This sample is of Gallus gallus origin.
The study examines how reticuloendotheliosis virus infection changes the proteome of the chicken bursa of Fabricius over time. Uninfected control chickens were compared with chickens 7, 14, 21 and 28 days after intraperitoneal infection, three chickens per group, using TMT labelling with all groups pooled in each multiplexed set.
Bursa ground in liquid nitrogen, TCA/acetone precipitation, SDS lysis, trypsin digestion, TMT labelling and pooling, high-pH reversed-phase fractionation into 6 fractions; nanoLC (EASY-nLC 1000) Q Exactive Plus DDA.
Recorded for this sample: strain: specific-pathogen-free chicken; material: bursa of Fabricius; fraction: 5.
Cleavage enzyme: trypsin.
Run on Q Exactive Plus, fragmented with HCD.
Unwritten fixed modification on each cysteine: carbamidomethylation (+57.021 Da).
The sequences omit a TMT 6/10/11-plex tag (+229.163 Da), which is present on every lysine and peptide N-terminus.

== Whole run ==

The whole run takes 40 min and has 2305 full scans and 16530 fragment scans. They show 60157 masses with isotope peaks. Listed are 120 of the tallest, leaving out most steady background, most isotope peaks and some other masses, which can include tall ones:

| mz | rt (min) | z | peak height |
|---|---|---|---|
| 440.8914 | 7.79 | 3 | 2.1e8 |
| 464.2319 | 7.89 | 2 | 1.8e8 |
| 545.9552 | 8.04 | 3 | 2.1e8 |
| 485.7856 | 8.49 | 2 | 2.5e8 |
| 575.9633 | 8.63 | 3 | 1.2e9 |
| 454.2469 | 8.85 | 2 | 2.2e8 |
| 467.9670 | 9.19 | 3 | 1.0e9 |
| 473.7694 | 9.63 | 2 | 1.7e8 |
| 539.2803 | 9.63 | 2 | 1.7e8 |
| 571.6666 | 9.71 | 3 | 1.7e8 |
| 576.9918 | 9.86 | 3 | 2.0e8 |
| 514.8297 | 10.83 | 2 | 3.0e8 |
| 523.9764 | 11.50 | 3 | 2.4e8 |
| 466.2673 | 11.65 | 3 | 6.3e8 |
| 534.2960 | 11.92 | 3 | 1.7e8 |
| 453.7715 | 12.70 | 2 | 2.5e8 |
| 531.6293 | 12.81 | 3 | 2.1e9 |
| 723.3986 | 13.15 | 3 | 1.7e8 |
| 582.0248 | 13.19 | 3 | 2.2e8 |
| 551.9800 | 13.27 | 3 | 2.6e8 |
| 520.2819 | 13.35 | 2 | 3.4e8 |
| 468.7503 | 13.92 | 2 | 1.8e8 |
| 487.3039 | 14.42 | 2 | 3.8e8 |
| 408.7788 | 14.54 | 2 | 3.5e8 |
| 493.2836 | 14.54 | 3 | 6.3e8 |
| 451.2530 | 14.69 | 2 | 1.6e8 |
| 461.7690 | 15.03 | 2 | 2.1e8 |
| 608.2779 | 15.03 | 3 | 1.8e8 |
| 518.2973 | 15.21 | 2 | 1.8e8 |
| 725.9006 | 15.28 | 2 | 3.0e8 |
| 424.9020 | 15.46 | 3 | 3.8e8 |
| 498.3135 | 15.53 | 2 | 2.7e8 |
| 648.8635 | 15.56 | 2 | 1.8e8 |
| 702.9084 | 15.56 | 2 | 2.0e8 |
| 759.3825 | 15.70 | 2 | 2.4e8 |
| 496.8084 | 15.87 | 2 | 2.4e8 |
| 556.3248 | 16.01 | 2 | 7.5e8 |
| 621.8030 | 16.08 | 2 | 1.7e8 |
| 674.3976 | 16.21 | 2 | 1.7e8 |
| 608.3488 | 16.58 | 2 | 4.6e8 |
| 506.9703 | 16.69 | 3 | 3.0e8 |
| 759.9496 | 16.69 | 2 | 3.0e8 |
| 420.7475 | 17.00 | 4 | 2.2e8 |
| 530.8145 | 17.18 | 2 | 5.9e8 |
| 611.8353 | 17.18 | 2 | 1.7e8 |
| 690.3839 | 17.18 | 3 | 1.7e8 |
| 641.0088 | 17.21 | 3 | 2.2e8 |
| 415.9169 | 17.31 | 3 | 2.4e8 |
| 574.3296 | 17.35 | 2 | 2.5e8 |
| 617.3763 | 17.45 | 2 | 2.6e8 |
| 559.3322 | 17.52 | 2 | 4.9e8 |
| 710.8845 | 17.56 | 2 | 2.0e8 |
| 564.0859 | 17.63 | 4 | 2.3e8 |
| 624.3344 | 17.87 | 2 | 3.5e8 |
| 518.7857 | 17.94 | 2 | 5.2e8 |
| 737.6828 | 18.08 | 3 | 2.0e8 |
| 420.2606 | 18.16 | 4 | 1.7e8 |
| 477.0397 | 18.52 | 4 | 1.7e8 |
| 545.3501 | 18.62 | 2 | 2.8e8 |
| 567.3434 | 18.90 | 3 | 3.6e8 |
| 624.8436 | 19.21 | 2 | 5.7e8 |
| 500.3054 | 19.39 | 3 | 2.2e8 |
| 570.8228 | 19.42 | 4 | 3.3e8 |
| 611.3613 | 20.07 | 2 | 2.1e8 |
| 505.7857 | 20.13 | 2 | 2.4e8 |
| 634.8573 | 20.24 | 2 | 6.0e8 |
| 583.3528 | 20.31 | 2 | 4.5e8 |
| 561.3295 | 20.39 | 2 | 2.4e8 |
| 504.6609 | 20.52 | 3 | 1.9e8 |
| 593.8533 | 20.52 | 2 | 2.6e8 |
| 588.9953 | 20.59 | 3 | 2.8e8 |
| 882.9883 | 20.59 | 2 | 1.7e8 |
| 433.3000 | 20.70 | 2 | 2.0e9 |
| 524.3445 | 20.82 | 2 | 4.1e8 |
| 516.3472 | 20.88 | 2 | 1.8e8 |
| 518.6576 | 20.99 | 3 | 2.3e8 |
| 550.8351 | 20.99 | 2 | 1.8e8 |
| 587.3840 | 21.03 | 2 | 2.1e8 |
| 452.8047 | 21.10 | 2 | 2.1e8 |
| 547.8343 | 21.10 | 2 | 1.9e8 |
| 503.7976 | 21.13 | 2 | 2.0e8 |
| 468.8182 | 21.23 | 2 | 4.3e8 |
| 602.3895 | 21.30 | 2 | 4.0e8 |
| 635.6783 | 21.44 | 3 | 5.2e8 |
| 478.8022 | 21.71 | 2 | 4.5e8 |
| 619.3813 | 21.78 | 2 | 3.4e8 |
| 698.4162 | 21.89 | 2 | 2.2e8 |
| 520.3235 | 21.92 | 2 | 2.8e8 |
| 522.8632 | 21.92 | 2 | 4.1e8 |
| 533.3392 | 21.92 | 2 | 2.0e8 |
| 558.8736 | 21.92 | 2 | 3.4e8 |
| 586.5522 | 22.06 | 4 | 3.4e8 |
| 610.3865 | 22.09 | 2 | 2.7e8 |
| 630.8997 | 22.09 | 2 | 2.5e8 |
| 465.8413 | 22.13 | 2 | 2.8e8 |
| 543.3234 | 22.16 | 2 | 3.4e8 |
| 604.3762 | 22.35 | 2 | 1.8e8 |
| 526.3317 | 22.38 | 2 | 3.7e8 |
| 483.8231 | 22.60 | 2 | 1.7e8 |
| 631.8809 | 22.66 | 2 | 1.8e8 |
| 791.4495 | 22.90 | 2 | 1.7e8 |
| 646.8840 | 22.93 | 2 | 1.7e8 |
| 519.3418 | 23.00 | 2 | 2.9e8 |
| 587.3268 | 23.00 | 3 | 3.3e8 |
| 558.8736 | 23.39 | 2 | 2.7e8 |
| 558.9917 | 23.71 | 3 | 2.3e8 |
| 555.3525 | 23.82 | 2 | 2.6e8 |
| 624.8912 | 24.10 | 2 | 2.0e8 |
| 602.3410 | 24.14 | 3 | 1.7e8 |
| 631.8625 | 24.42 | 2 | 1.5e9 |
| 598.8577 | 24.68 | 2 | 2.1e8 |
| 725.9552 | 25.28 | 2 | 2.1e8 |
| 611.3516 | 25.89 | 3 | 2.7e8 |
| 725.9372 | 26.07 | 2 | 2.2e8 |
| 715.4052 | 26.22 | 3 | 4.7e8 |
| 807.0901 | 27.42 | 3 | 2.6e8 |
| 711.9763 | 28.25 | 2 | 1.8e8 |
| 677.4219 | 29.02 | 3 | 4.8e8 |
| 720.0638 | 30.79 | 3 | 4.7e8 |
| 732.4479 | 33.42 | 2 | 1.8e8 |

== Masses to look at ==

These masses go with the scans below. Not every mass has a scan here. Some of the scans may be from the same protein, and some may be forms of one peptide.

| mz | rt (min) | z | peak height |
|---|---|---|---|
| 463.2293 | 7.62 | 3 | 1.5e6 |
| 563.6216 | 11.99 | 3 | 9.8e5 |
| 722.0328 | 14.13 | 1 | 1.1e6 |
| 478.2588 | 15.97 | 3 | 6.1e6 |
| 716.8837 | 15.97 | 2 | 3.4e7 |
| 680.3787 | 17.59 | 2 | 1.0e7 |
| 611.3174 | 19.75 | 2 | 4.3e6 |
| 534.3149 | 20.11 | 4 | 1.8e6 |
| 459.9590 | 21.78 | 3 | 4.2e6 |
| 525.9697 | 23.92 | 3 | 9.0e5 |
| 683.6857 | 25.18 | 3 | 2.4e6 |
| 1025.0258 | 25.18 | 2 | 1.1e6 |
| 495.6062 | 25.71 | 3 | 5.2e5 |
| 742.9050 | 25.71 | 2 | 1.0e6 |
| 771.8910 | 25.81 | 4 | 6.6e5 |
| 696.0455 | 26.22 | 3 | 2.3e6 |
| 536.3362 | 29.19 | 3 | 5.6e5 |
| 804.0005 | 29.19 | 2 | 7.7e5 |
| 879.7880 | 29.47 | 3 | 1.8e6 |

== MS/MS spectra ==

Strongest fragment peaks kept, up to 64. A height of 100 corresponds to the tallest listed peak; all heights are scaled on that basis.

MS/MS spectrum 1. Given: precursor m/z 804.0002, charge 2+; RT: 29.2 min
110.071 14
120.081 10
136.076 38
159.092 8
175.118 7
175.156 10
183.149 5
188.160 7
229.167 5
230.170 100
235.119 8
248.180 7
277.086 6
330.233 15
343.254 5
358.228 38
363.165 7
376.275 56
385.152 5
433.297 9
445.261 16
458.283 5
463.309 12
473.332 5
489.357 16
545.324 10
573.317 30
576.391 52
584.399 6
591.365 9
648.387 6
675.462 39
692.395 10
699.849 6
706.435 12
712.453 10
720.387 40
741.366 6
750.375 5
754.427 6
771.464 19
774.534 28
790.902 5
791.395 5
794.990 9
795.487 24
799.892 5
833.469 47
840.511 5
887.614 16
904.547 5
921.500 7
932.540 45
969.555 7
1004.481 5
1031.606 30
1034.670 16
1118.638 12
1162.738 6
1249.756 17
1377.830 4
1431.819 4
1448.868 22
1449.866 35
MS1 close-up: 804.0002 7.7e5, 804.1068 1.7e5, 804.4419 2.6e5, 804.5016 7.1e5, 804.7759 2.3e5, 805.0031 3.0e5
Peptide matches: {"QSQFLVVSLK": 0.99}
From: Structural maintenance of chromosomes protein 2 (SMC2, Q90988)
Identified fragments: 120.081 Imm-F; 230.170 cleaved tag; 330.233 a1; 358.228 b1; 363.165 SQF internal; 376.275 y1; 445.261 b2; 489.357 y2; 545.324 a3; 573.317 b3; 576.391 y3; 675.462 y4; 692.395 a4; 720.387 b4; 774.534 y5; 794.990 precursor-H2O^2; 795.487 precursor-NH3^2; 833.469 b5; 887.614 y6; 904.547 a6; 932.540 b6; 1031.606 b7; 1034.670 y7; 1118.638 b8; 1162.738 y8; 1249.756 y9
Another precursor seems to contribute: LQLQQEM[Oxidation]ELLNAYQSK, 3+, precursor 804.11. Ions: 463.309 y2; 584.399 b3; 591.365 y3; 712.453 b4; 754.427 y4; 840.511 b5; 969.555 b6

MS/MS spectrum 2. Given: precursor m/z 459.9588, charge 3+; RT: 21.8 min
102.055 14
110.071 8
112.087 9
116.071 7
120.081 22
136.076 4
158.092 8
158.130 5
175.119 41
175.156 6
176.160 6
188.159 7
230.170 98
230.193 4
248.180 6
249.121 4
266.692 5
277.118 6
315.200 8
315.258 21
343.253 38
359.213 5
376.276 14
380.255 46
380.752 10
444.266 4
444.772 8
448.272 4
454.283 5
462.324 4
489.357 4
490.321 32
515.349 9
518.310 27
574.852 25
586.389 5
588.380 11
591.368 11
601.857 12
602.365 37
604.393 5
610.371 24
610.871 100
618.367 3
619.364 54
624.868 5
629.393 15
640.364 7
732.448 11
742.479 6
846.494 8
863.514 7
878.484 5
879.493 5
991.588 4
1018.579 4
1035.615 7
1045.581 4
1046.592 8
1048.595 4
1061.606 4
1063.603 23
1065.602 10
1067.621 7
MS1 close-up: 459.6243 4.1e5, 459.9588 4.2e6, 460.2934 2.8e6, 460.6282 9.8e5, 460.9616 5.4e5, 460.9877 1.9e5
Peptide matches: {"IFELNKR": 0.98}
From: LIM domain-binding protein 1 (LDB1, O42252)
Identified fragments: 102.055 Imm-E; 112.087 Imm-R-NH3; 120.081 Imm-F; 158.092 y1-NH3; 175.119 y1; 230.170 cleaved tag; 249.121 FE-CO internal; 266.692 y2^2; 277.118 FE internal; 315.200 y3-NH3^2; 315.258 a1; 343.253 b1; 380.255 y4^2; 444.772 y5^2; 454.283 precursor-NH3^3; 462.324 a2; 490.321 b2; 515.349 y2-NH3; 518.310 y6^2; 591.368 a3; 619.364 b3; 629.393 y3-NH3; 732.448 b4; 742.479 y4-NH3; 846.494 b5; 1018.579 y6-NH3; 1035.615 y6

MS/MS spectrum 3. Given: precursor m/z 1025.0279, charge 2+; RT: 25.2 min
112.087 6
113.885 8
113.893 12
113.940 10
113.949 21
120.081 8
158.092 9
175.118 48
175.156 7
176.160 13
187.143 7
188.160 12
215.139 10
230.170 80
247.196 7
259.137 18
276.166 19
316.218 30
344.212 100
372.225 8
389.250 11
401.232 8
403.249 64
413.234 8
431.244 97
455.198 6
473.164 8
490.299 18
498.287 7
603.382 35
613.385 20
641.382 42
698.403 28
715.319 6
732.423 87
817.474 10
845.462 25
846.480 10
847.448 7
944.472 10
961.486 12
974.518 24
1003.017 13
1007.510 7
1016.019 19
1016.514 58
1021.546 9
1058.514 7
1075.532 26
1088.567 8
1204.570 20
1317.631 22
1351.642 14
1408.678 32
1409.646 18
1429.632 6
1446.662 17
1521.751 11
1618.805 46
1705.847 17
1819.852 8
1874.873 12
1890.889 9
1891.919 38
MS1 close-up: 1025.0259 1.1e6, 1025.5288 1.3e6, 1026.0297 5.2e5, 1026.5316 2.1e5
Peptide matches: {"NSPLGFENNDEITITR": 0.99}
From: Structural maintenance of chromosomes protein 2 (SMC2, Q90988)
Identified fragments: 112.087 Imm-R-NH3; 120.081 Imm-F; 158.092 y1-NH3; 175.118 y1; 187.143 IT-CO internal; 215.139 IT internal; 230.170 cleaved tag; 259.137 y2-NH3; 276.166 y2; 316.218 a1; 344.212 b1; 372.225 y3-NH3; 389.250 y3; 403.249 a2; 413.234 b2-H2O; 431.244 b2; 473.164 ENND internal; 490.299 y4; 603.382 y5; 613.385 a4; 641.382 b4; 698.403 b5; 732.423 y6; 817.474 a6; 845.462 b6; 847.448 y7; 944.472 y8-NH3; 961.486 y8; 974.518 b7; 1016.019 precursor-H2O^2; 1016.514 precursor-NH3^2; 1058.514 y9-NH3; 1075.532 y9; 1088.567 b8; 1204.570 y10; 1317.631 b10; 1351.642 y11; 1408.678 y12; 1429.632 b11-NH3; 1446.662 b11; 1521.751 y13; 1618.805 y14; 1705.847 y15

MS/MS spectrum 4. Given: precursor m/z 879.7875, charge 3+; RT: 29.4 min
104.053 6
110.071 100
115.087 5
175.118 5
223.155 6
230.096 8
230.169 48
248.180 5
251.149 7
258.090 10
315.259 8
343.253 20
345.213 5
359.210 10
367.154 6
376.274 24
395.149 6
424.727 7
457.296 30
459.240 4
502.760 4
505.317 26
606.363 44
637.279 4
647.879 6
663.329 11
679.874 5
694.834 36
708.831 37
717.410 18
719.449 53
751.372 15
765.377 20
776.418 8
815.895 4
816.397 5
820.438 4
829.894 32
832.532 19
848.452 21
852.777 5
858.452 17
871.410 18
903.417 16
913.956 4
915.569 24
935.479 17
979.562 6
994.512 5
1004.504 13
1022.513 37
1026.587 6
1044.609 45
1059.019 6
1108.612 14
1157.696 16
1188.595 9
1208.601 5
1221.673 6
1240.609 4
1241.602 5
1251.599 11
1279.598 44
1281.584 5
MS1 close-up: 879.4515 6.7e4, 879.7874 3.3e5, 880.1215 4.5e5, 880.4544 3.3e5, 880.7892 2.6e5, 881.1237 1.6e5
Peptide matches: {"INPYMSSPCHIEM[Oxidation]ILTEK": 0.99}
From: Large ribosomal subunit protein uL22 (LOC107049046, A0A1D5PR40)
Identified fragments: 104.053 Imm-M; 110.071 Imm-H; 223.155 HI-CO internal; 230.096 PC-CO internal; 230.169 cleaved tag; 251.149 HI internal; 258.090 PC internal; 315.259 a1; 343.253 b1; 376.274 y1; 395.149 PCH internal; 457.296 b2; 505.317 y2; 606.363 y3; 647.879 y9-CH4SO^2; 679.874 y9^2; 708.831 b10^2; 717.410 b4; 719.449 y4; 751.372 y10-NH3^2; 765.377 b11^2; 829.894 b12^2; 832.532 y5; 848.452 b5; 858.452 precursor-CH4SO^3; 903.417 b13^2; 915.569 y6-CH4SO; 935.479 b6; 979.562 y6; 1004.504 b7-H2O; 1022.513 b7; 1044.609 y7-CH4SO; 1108.612 y7; 1157.696 y8-CH4SO; 1251.599 a9; 1279.598 b9

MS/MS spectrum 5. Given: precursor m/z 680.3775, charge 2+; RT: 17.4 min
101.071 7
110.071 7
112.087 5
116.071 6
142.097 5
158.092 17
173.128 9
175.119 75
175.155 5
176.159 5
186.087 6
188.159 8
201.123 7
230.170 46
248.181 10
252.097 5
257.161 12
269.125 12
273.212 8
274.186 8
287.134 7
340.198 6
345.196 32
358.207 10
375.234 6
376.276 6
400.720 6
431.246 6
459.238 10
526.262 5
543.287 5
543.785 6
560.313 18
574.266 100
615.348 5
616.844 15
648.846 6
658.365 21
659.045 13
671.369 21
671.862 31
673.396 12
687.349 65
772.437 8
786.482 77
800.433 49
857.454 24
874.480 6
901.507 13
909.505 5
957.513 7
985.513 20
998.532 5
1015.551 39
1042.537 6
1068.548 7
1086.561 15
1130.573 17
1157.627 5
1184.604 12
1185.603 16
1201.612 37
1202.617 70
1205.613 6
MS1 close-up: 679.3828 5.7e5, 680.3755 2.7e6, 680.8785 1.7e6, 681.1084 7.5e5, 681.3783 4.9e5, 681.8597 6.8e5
Peptide matches: {"DNDLIGQTVR": 0.99}
From: Transcription elongation factor SPT5 (SUPT5H, Q5ZI08)
Identified fragments: 101.071 Imm-Q; 112.087 Imm-R-NH3; 158.092 y1-NH3; 173.128 TV-CO internal; 175.119 y1; 186.087 GQ internal; 201.123 TV internal; 230.170 cleaved tag; 257.161 y2-NH3; 269.125 GQT-H2O internal; 274.186 y2; 287.134 GQT internal; 345.196 b1; 358.207 y3-NH3; 375.234 y3; 431.246 a2; 459.238 b2; 543.287 y5-NH3; 560.313 y5; 574.266 b3; 671.369 precursor-H2O^2; 671.862 precursor-NH3^2; 673.396 y6; 687.349 b4; 772.437 a5; 786.482 y7; 800.433 b5; 857.454 b6; 901.507 y8; 957.513 a7; 985.513 b7; 998.532 y9-NH3; 1015.551 y9; 1068.548 b8-H2O; 1086.561 b8

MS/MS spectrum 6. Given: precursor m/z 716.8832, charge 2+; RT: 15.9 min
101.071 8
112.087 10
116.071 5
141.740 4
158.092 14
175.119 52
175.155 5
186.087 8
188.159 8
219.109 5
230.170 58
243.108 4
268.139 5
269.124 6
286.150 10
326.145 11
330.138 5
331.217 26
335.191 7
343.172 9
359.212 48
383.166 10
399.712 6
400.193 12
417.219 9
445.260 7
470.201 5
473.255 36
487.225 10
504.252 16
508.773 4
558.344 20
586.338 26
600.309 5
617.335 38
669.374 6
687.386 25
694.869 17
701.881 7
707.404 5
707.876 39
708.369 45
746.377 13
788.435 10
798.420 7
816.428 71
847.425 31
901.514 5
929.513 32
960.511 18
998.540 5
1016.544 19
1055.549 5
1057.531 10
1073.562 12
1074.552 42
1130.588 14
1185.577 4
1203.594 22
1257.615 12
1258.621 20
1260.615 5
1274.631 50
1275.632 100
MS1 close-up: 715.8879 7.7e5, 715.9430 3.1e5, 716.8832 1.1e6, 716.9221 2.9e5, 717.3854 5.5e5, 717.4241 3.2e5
Peptide matches: {"ENLTELSGGQR": 0.99}
From: Structural maintenance of chromosomes protein 2 (SMC2, Q90988)
Identified fragments: 101.071 Imm-Q; 112.087 Imm-R-NH3; 158.092 y1-NH3; 175.119 y1; 186.087 GQ internal; 230.170 cleaved tag; 243.108 GGQ internal; 286.150 y2-NH3; 330.138 SGGQ internal; 331.217 a1; 343.172 y3-NH3; 359.212 b1; 400.193 y4-NH3; 417.219 y4; 445.260 a2; 473.255 b2; 487.225 y5-NH3; 504.252 y5; 558.344 a3; 586.338 b3; 600.309 y6-NH3; 617.335 y6; 669.374 b4-H2O; 687.386 b4; 707.876 precursor-H2O^2; 708.369 precursor-NH3^2; 746.377 y7; 788.435 a5; 798.420 b5-H2O; 816.428 b5; 847.425 y8; 901.514 a6; 929.513 b6; 960.511 y9; 998.540 b7-H2O; 1016.544 b7; 1055.549 b8-H2O; 1057.531 y10-NH3; 1073.562 b8; 1074.552 y10; 1130.588 b9

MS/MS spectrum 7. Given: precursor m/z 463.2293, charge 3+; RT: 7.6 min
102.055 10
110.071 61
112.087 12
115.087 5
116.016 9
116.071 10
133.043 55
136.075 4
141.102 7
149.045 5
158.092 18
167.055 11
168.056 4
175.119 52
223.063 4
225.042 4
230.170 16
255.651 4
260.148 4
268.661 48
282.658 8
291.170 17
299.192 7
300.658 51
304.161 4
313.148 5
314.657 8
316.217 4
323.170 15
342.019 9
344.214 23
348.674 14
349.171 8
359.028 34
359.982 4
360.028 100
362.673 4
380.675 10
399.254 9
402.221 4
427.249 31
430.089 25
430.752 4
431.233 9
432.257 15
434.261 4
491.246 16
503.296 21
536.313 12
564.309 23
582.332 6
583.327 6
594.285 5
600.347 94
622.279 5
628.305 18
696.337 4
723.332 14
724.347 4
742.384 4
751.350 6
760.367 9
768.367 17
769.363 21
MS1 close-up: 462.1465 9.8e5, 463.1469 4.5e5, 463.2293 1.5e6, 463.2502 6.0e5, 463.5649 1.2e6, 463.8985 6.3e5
Peptide matches: {"NM[Oxidation]HCPASGIR": 0.99}
From: SPRY domain-containing protein 7 (SPRYD7, Q5ZHV7)
Identified fragments: 110.071 Imm-H; 112.087 Imm-R-NH3; 133.043 Imm-C(cam); 158.092 y1-NH3; 175.119 y1; 230.170 cleaved tag; 313.148 PASG internal; 314.657 b3^2; 316.217 a1; 344.214 b1; 427.249 b2-CH4SO; 432.257 y4; 491.246 b2; 503.296 y5; 564.309 b3-CH4SO; 582.332 y6-H2O; 583.327 y6-NH3; 600.347 y6; 628.305 b3; 760.367 y7

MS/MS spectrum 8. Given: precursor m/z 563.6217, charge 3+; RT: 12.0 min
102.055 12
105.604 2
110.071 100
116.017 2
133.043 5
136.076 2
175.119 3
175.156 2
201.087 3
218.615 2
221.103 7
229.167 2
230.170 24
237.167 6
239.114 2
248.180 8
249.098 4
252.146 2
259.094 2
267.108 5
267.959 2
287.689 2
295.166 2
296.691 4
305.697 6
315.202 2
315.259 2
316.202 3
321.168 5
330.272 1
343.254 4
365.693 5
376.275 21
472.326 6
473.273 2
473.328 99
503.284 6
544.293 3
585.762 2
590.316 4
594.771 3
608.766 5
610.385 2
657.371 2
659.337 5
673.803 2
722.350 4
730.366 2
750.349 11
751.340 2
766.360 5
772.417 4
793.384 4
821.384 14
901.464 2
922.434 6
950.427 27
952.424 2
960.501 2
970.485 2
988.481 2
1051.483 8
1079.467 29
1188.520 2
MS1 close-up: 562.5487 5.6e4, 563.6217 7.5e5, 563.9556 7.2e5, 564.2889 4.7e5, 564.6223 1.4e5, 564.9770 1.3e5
Peptide matches: {"LCSCAEEHPK": 0.99}
From: F-box protein 5 (FBXO5, A0A8V0XMC0)
Identified fragments: 102.055 Imm-E; 110.071 Imm-H; 133.043 Imm-C(cam); 201.087 AE internal; 230.170 cleaved tag; 237.167 y2^2; 239.114 EH-CO internal; 249.098 EH-H2O internal; 259.094 EE internal; 267.108 EH internal; 305.697 y3^2; 315.259 a1; 343.254 b1; 376.275 y1; 473.328 y2; 503.284 b2; 590.316 b3; 608.766 b8^2; 610.385 y3; 673.803 y9^2; 722.350 a4; 750.349 b4; 793.384 a5; 821.384 b5; 922.434 a6; 950.427 b6; 1079.467 b7

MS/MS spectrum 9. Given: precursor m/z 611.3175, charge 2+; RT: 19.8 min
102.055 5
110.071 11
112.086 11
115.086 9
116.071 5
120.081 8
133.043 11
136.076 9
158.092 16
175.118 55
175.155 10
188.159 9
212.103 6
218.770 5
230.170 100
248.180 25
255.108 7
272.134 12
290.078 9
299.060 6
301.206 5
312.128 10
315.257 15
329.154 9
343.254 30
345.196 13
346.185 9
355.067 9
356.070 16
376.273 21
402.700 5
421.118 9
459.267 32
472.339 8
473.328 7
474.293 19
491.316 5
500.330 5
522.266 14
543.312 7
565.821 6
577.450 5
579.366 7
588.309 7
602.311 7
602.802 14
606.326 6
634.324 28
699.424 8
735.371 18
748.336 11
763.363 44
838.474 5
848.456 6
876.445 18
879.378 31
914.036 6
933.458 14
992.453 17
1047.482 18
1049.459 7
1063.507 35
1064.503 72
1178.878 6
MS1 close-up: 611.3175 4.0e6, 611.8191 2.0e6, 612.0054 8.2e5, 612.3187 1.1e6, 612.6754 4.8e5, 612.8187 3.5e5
Peptide matches: {"LMCELGNR": 0.99}
From: Arf-GAP with coiled-coil, ANK repeat and PH domain-containing protein (ACAP1, A0A8V0XEN4)
Identified fragments: 102.055 Imm-E; 112.086 Imm-R-NH3; 133.043 Imm-C(cam); 158.092 y1-NH3; 175.118 y1; 230.170 cleaved tag; 272.134 y2-NH3; 315.257 a1; 329.154 y3-NH3; 343.254 b1; 346.185 y3; 421.118 MCE internal; 459.267 y4; 474.293 b2; 588.309 y5; 602.311 precursor-H2O^2; 602.802 precursor-NH3^2; 606.326 a3; 634.324 b3; 735.371 a4; 748.336 y6; 763.363 b4; 848.456 a5; 876.445 b5; 879.378 y7; 933.458 b6

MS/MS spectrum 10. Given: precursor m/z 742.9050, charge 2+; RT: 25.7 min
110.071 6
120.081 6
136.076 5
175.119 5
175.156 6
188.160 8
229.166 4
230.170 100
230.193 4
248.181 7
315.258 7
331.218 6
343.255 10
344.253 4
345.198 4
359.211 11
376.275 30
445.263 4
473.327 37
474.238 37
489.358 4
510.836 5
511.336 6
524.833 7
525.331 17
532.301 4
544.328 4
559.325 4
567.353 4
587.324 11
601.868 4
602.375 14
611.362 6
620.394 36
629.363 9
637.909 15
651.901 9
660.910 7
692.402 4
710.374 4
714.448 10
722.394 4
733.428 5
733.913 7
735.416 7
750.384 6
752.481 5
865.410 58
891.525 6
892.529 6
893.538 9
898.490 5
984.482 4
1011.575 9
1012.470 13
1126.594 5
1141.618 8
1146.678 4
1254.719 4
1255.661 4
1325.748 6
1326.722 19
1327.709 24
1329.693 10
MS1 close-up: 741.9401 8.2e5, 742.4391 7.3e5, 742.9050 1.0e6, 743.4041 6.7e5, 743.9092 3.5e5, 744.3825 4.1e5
Peptide matches: {"EDLYDFPK": 0.99}
From: Tight junction protein 2 (TJP2, A0A8V0YY64)
Identified fragments: 120.081 Imm-F; 136.076 Imm-Y; 230.170 cleaved tag; 331.218 a1; 359.211 b1; 376.275 y1; 473.327 y2; 474.238 b2; 559.325 a3; 587.324 b3; 620.394 y3; 722.394 a4; 735.416 y4; 750.384 b4; 865.410 b5; 898.490 y5; 984.482 a6; 1011.575 y6; 1012.470 b6; 1126.594 y7

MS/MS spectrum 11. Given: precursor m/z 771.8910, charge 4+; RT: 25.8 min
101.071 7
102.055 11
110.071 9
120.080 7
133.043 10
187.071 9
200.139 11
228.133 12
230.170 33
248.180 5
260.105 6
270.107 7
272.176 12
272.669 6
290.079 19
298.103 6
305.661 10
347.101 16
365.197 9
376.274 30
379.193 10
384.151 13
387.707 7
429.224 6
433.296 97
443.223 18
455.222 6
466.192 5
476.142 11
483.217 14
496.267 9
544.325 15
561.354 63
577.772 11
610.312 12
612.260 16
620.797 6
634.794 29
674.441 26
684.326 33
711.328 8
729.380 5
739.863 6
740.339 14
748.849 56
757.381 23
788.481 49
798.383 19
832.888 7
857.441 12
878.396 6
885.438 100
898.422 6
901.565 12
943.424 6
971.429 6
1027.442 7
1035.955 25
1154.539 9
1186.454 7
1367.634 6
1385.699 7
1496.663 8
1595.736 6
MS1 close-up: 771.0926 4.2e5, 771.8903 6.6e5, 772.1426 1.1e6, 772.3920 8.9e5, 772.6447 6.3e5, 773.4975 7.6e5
Peptide matches: {"EHNFQPGDNVEVCEGELINLQGK": 0.99}
From: Transcription elongation factor SPT5 (SUPT5H, Q5ZI08)
Identified fragments: 101.071 Imm-Q; 102.055 Imm-E; 110.071 Imm-H; 120.080 Imm-F; 133.043 Imm-C(cam); 187.071 EG internal; 200.139 IN-CO internal; 228.133 IN internal; 230.170 cleaved tag; 260.105 VC internal; 270.107 PGD internal; 272.669 y3-NH3^2; 290.079 CE internal; 305.661 b3^2; 347.101 CEG internal; 376.274 y1; 379.193 b4^2; 384.151 PGDN internal; 433.296 y2; 443.223 b5^2; 476.142 CEGE internal; 483.217 PGDNV internal; 496.267 b2; 544.325 y3-NH3; 561.354 y3; 577.772 b8^2; 610.312 b3; 612.260 PGDNVE internal; 634.794 b9^2; 674.441 y4; 684.326 b10^2; 729.380 a4; 740.339 b11-NH3^2; 748.849 b11^2; 757.381 b4; 788.481 y5; 798.383 b12^2; 857.441 a5; 878.396 b13^2; 885.438 b5; 901.565 y6; 971.429 b15^2; 1027.442 b16-NH3^2; 1035.955 b16^2; 1154.539 b8

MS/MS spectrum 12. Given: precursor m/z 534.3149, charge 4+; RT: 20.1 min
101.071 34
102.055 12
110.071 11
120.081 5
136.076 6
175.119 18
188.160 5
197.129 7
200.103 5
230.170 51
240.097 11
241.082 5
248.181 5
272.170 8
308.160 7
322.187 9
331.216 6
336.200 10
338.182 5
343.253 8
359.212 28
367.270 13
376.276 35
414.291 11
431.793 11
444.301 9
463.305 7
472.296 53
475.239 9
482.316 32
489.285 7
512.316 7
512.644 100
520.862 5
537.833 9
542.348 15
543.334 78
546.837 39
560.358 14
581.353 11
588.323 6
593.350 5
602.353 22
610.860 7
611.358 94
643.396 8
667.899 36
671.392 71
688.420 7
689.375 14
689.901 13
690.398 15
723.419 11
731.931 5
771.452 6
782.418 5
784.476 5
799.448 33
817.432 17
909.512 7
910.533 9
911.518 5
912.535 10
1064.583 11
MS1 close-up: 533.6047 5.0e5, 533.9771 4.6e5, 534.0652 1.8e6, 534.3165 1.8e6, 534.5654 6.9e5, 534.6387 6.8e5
Peptide matches: {"ELAQQIEETEKK isolated at M+1": 0.99}
From: Structural maintenance of chromosomes protein 2 (SMC2, Q90988)
Identified fragments: 101.071 Imm-Q; 102.055 Imm-E; 200.103 AQ internal; 230.170 cleaved tag; 331.216 a1; 359.212 b1; 367.270 y2^2; 376.276 y1; 431.793 y3^2; 444.301 a2; 472.296 b2; 482.316 y4^2; 537.833 y5-H2O^2; 543.334 b3; 546.837 y5^2; 602.353 y6-H2O^2; 611.358 y6^2; 643.396 a4; 667.899 y7^2; 671.392 b4; 723.419 y8-NH3^2; 731.931 y8^2; 771.452 a5; 782.418 b5-NH3; 799.448 b5; 912.535 b6

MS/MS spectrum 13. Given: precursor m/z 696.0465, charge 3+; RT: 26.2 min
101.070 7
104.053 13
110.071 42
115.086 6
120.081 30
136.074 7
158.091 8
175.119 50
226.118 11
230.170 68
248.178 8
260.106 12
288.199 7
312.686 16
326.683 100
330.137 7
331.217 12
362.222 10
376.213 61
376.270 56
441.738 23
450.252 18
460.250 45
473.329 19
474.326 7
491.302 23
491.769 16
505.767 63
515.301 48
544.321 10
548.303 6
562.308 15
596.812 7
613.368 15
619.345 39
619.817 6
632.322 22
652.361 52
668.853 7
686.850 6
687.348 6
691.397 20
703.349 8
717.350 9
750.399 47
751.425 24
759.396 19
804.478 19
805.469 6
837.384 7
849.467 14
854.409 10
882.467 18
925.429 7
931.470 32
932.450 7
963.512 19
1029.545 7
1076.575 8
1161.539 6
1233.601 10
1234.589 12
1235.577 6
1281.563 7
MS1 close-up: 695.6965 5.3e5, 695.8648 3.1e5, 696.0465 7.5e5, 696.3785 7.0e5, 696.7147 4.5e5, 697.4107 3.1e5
Peptide matches: {"GLDHVMQLNVMQDK": 0.99}
From: Arf-GAP with coiled-coil, ANK repeat and PH domain-containing protein (ACAP1, A0A8V0XEN4)
Identified fragments: 101.070 Imm-Q; 104.053 Imm-M; 110.071 Imm-H; 230.170 cleaved tag; 260.106 MQ internal; 326.683 b4^2; 376.213 b5^2; 376.270 y1; 441.738 b6^2; 491.302 y2; 505.767 b7^2; 515.301 b3; 562.308 b8^2; 652.361 b4; 750.399 y4; 751.425 b5; 849.467 y5; 882.467 b6; 963.512 y6

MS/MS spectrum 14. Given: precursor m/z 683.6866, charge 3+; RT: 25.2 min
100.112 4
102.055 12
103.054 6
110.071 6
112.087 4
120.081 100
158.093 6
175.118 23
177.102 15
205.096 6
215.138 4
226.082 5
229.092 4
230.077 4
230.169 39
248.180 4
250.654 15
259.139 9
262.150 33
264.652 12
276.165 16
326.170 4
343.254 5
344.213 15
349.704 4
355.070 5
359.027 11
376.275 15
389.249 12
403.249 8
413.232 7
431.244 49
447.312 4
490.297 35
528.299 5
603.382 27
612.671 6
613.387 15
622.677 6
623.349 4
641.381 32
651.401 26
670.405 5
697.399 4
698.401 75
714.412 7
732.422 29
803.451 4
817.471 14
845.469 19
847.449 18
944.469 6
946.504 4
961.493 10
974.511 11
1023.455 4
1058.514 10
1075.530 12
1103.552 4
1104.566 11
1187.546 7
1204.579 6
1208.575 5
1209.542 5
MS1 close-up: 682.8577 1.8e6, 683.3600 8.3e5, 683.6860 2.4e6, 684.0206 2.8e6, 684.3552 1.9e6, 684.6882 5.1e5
Same neutral mass as scan 3, at another charge and at about the same time. Recurring here: scan 3's y3, y4, y5, y6, y7, y8, y9 and y10.
Peptide matches: {"NSPLGFENNDEITITR": 0.99}
From: Structural maintenance of chromosomes protein 2 (SMC2, Q90988)
Identified fragments: 102.055 Imm-E; 112.087 Imm-R-NH3; 120.081 Imm-F; 158.093 y1-NH3; 175.118 y1; 177.102 GF-CO internal; 205.096 GF internal; 215.138 IT internal; 229.092 NN internal; 230.077 ND internal; 230.169 cleaved tag; 259.139 y2-NH3; 276.165 y2; 344.213 b1; 389.249 y3; 403.249 a2; 413.232 b2-H2O; 431.244 b2; 490.297 y4; 528.299 b3; 603.382 y5; 613.387 a4; 641.381 b4; 670.405 a5; 698.401 b5; 714.412 y6-H2O; 732.422 y6; 817.471 a6; 845.469 b6; 847.449 y7; 944.469 y8-NH3; 961.493 y8; 974.511 b7; 1058.514 y9-NH3; 1075.530 y9; 1187.546 y10-NH3; 1204.579 y10

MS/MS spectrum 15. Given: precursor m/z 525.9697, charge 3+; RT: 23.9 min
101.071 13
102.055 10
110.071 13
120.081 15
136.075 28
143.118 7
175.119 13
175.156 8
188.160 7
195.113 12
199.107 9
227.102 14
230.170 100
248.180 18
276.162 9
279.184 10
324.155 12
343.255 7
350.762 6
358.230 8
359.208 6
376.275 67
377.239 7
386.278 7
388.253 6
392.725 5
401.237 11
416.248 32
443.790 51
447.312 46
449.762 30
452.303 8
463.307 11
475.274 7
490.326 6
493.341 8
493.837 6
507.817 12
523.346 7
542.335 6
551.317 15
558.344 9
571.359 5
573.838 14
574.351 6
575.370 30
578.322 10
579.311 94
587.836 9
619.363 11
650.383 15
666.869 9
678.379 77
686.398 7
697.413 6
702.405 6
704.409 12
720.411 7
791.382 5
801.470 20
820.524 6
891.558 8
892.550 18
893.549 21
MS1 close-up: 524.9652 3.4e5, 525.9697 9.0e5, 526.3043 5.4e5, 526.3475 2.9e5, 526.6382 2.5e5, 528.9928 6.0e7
Peptide matches: {"WYVPPEQAK": 0.99}
From: Arf-GAP domain and FG repeat-containing protein 1 (AGFG1, A0A1D5P882)
Identified fragments: 101.071 Imm-Q; 102.055 Imm-E; 136.075 Imm-Y; 195.113 PP internal; 199.107 PE-CO internal; 227.102 PE internal; 230.170 cleaved tag; 324.155 PPE internal; 376.275 y1; 388.253 a1; 392.725 y5-NH3^2; 401.237 y5^2; 416.248 b1; 447.312 y2; 449.762 y6^2; 551.317 a2; 558.344 y3-NH3; 575.370 y3; 579.311 b2; 650.383 a3; 678.379 b3; 686.398 y4-H2O; 704.409 y4; 801.470 y5

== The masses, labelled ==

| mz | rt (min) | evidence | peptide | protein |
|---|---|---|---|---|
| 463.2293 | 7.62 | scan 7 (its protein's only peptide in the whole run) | NM[Oxidation]HCPASGIR | SPRYD7 (rests on one peptide) |
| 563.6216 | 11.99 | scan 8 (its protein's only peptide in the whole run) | LCSCAEEHPK | FBXO5 (rests on one peptide) |
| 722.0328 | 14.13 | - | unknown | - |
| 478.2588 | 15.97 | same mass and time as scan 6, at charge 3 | ENLTELSGGQR | SMC2 |
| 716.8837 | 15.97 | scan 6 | ENLTELSGGQR | SMC2 |
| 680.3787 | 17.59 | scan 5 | DNDLIGQTVR | SUPT5H |
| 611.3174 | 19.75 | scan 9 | LMCELGNR | ACAP1 |
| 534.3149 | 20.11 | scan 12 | ELAQQIEETEKK isolated at M+1 | SMC2 |
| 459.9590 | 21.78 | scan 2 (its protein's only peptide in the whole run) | IFELNKR | LDB1 (rests on one peptide) |
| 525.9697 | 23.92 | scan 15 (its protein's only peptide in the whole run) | WYVPPEQAK | AGFG1 (rests on one peptide) |
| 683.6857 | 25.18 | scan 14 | NSPLGFENNDEITITR | SMC2 |
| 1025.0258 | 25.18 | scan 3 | NSPLGFENNDEITITR | SMC2 |
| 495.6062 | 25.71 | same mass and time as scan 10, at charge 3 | EDLYDFPK | TJP2 |
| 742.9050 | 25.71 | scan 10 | EDLYDFPK | TJP2 |
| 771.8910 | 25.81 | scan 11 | EHNFQPGDNVEVCEGELINLQGK | SUPT5H |
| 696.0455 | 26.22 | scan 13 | GLDHVMQLNVMQDK | ACAP1 |
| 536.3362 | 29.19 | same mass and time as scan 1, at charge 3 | QSQFLVVSLK | SMC2 |
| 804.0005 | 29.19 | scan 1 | QSQFLVVSLK | SMC2 |
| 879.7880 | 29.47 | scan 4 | INPYMSSPCHIEM[Oxidation]ILTEK | Large ribosomal subunit protein uL22 (A0A1D5PR40) |

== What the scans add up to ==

- Scans 1, 3, 6, 12 and 14: 4 peptides of Structural maintenance of chromosomes protein 2 (SMC2, Q90988). These scans cover residues 90-105, 276-287, 1080-1090 and 1137-1146 of its 1189 residues.
- Scans 5 and 11: 2 peptides of Transcription elongation factor SPT5 (SUPT5H, Q5ZI08). These scans cover residues 414-436 and 694-703 of its 1079 residues.
- Scans 9 and 13: 2 peptides of Arf-GAP with coiled-coil, ANK repeat and PH domain-containing protein (ACAP1, A0A8V0XEN4). These scans cover residues 169-182 and 455-462 of its 821 residues.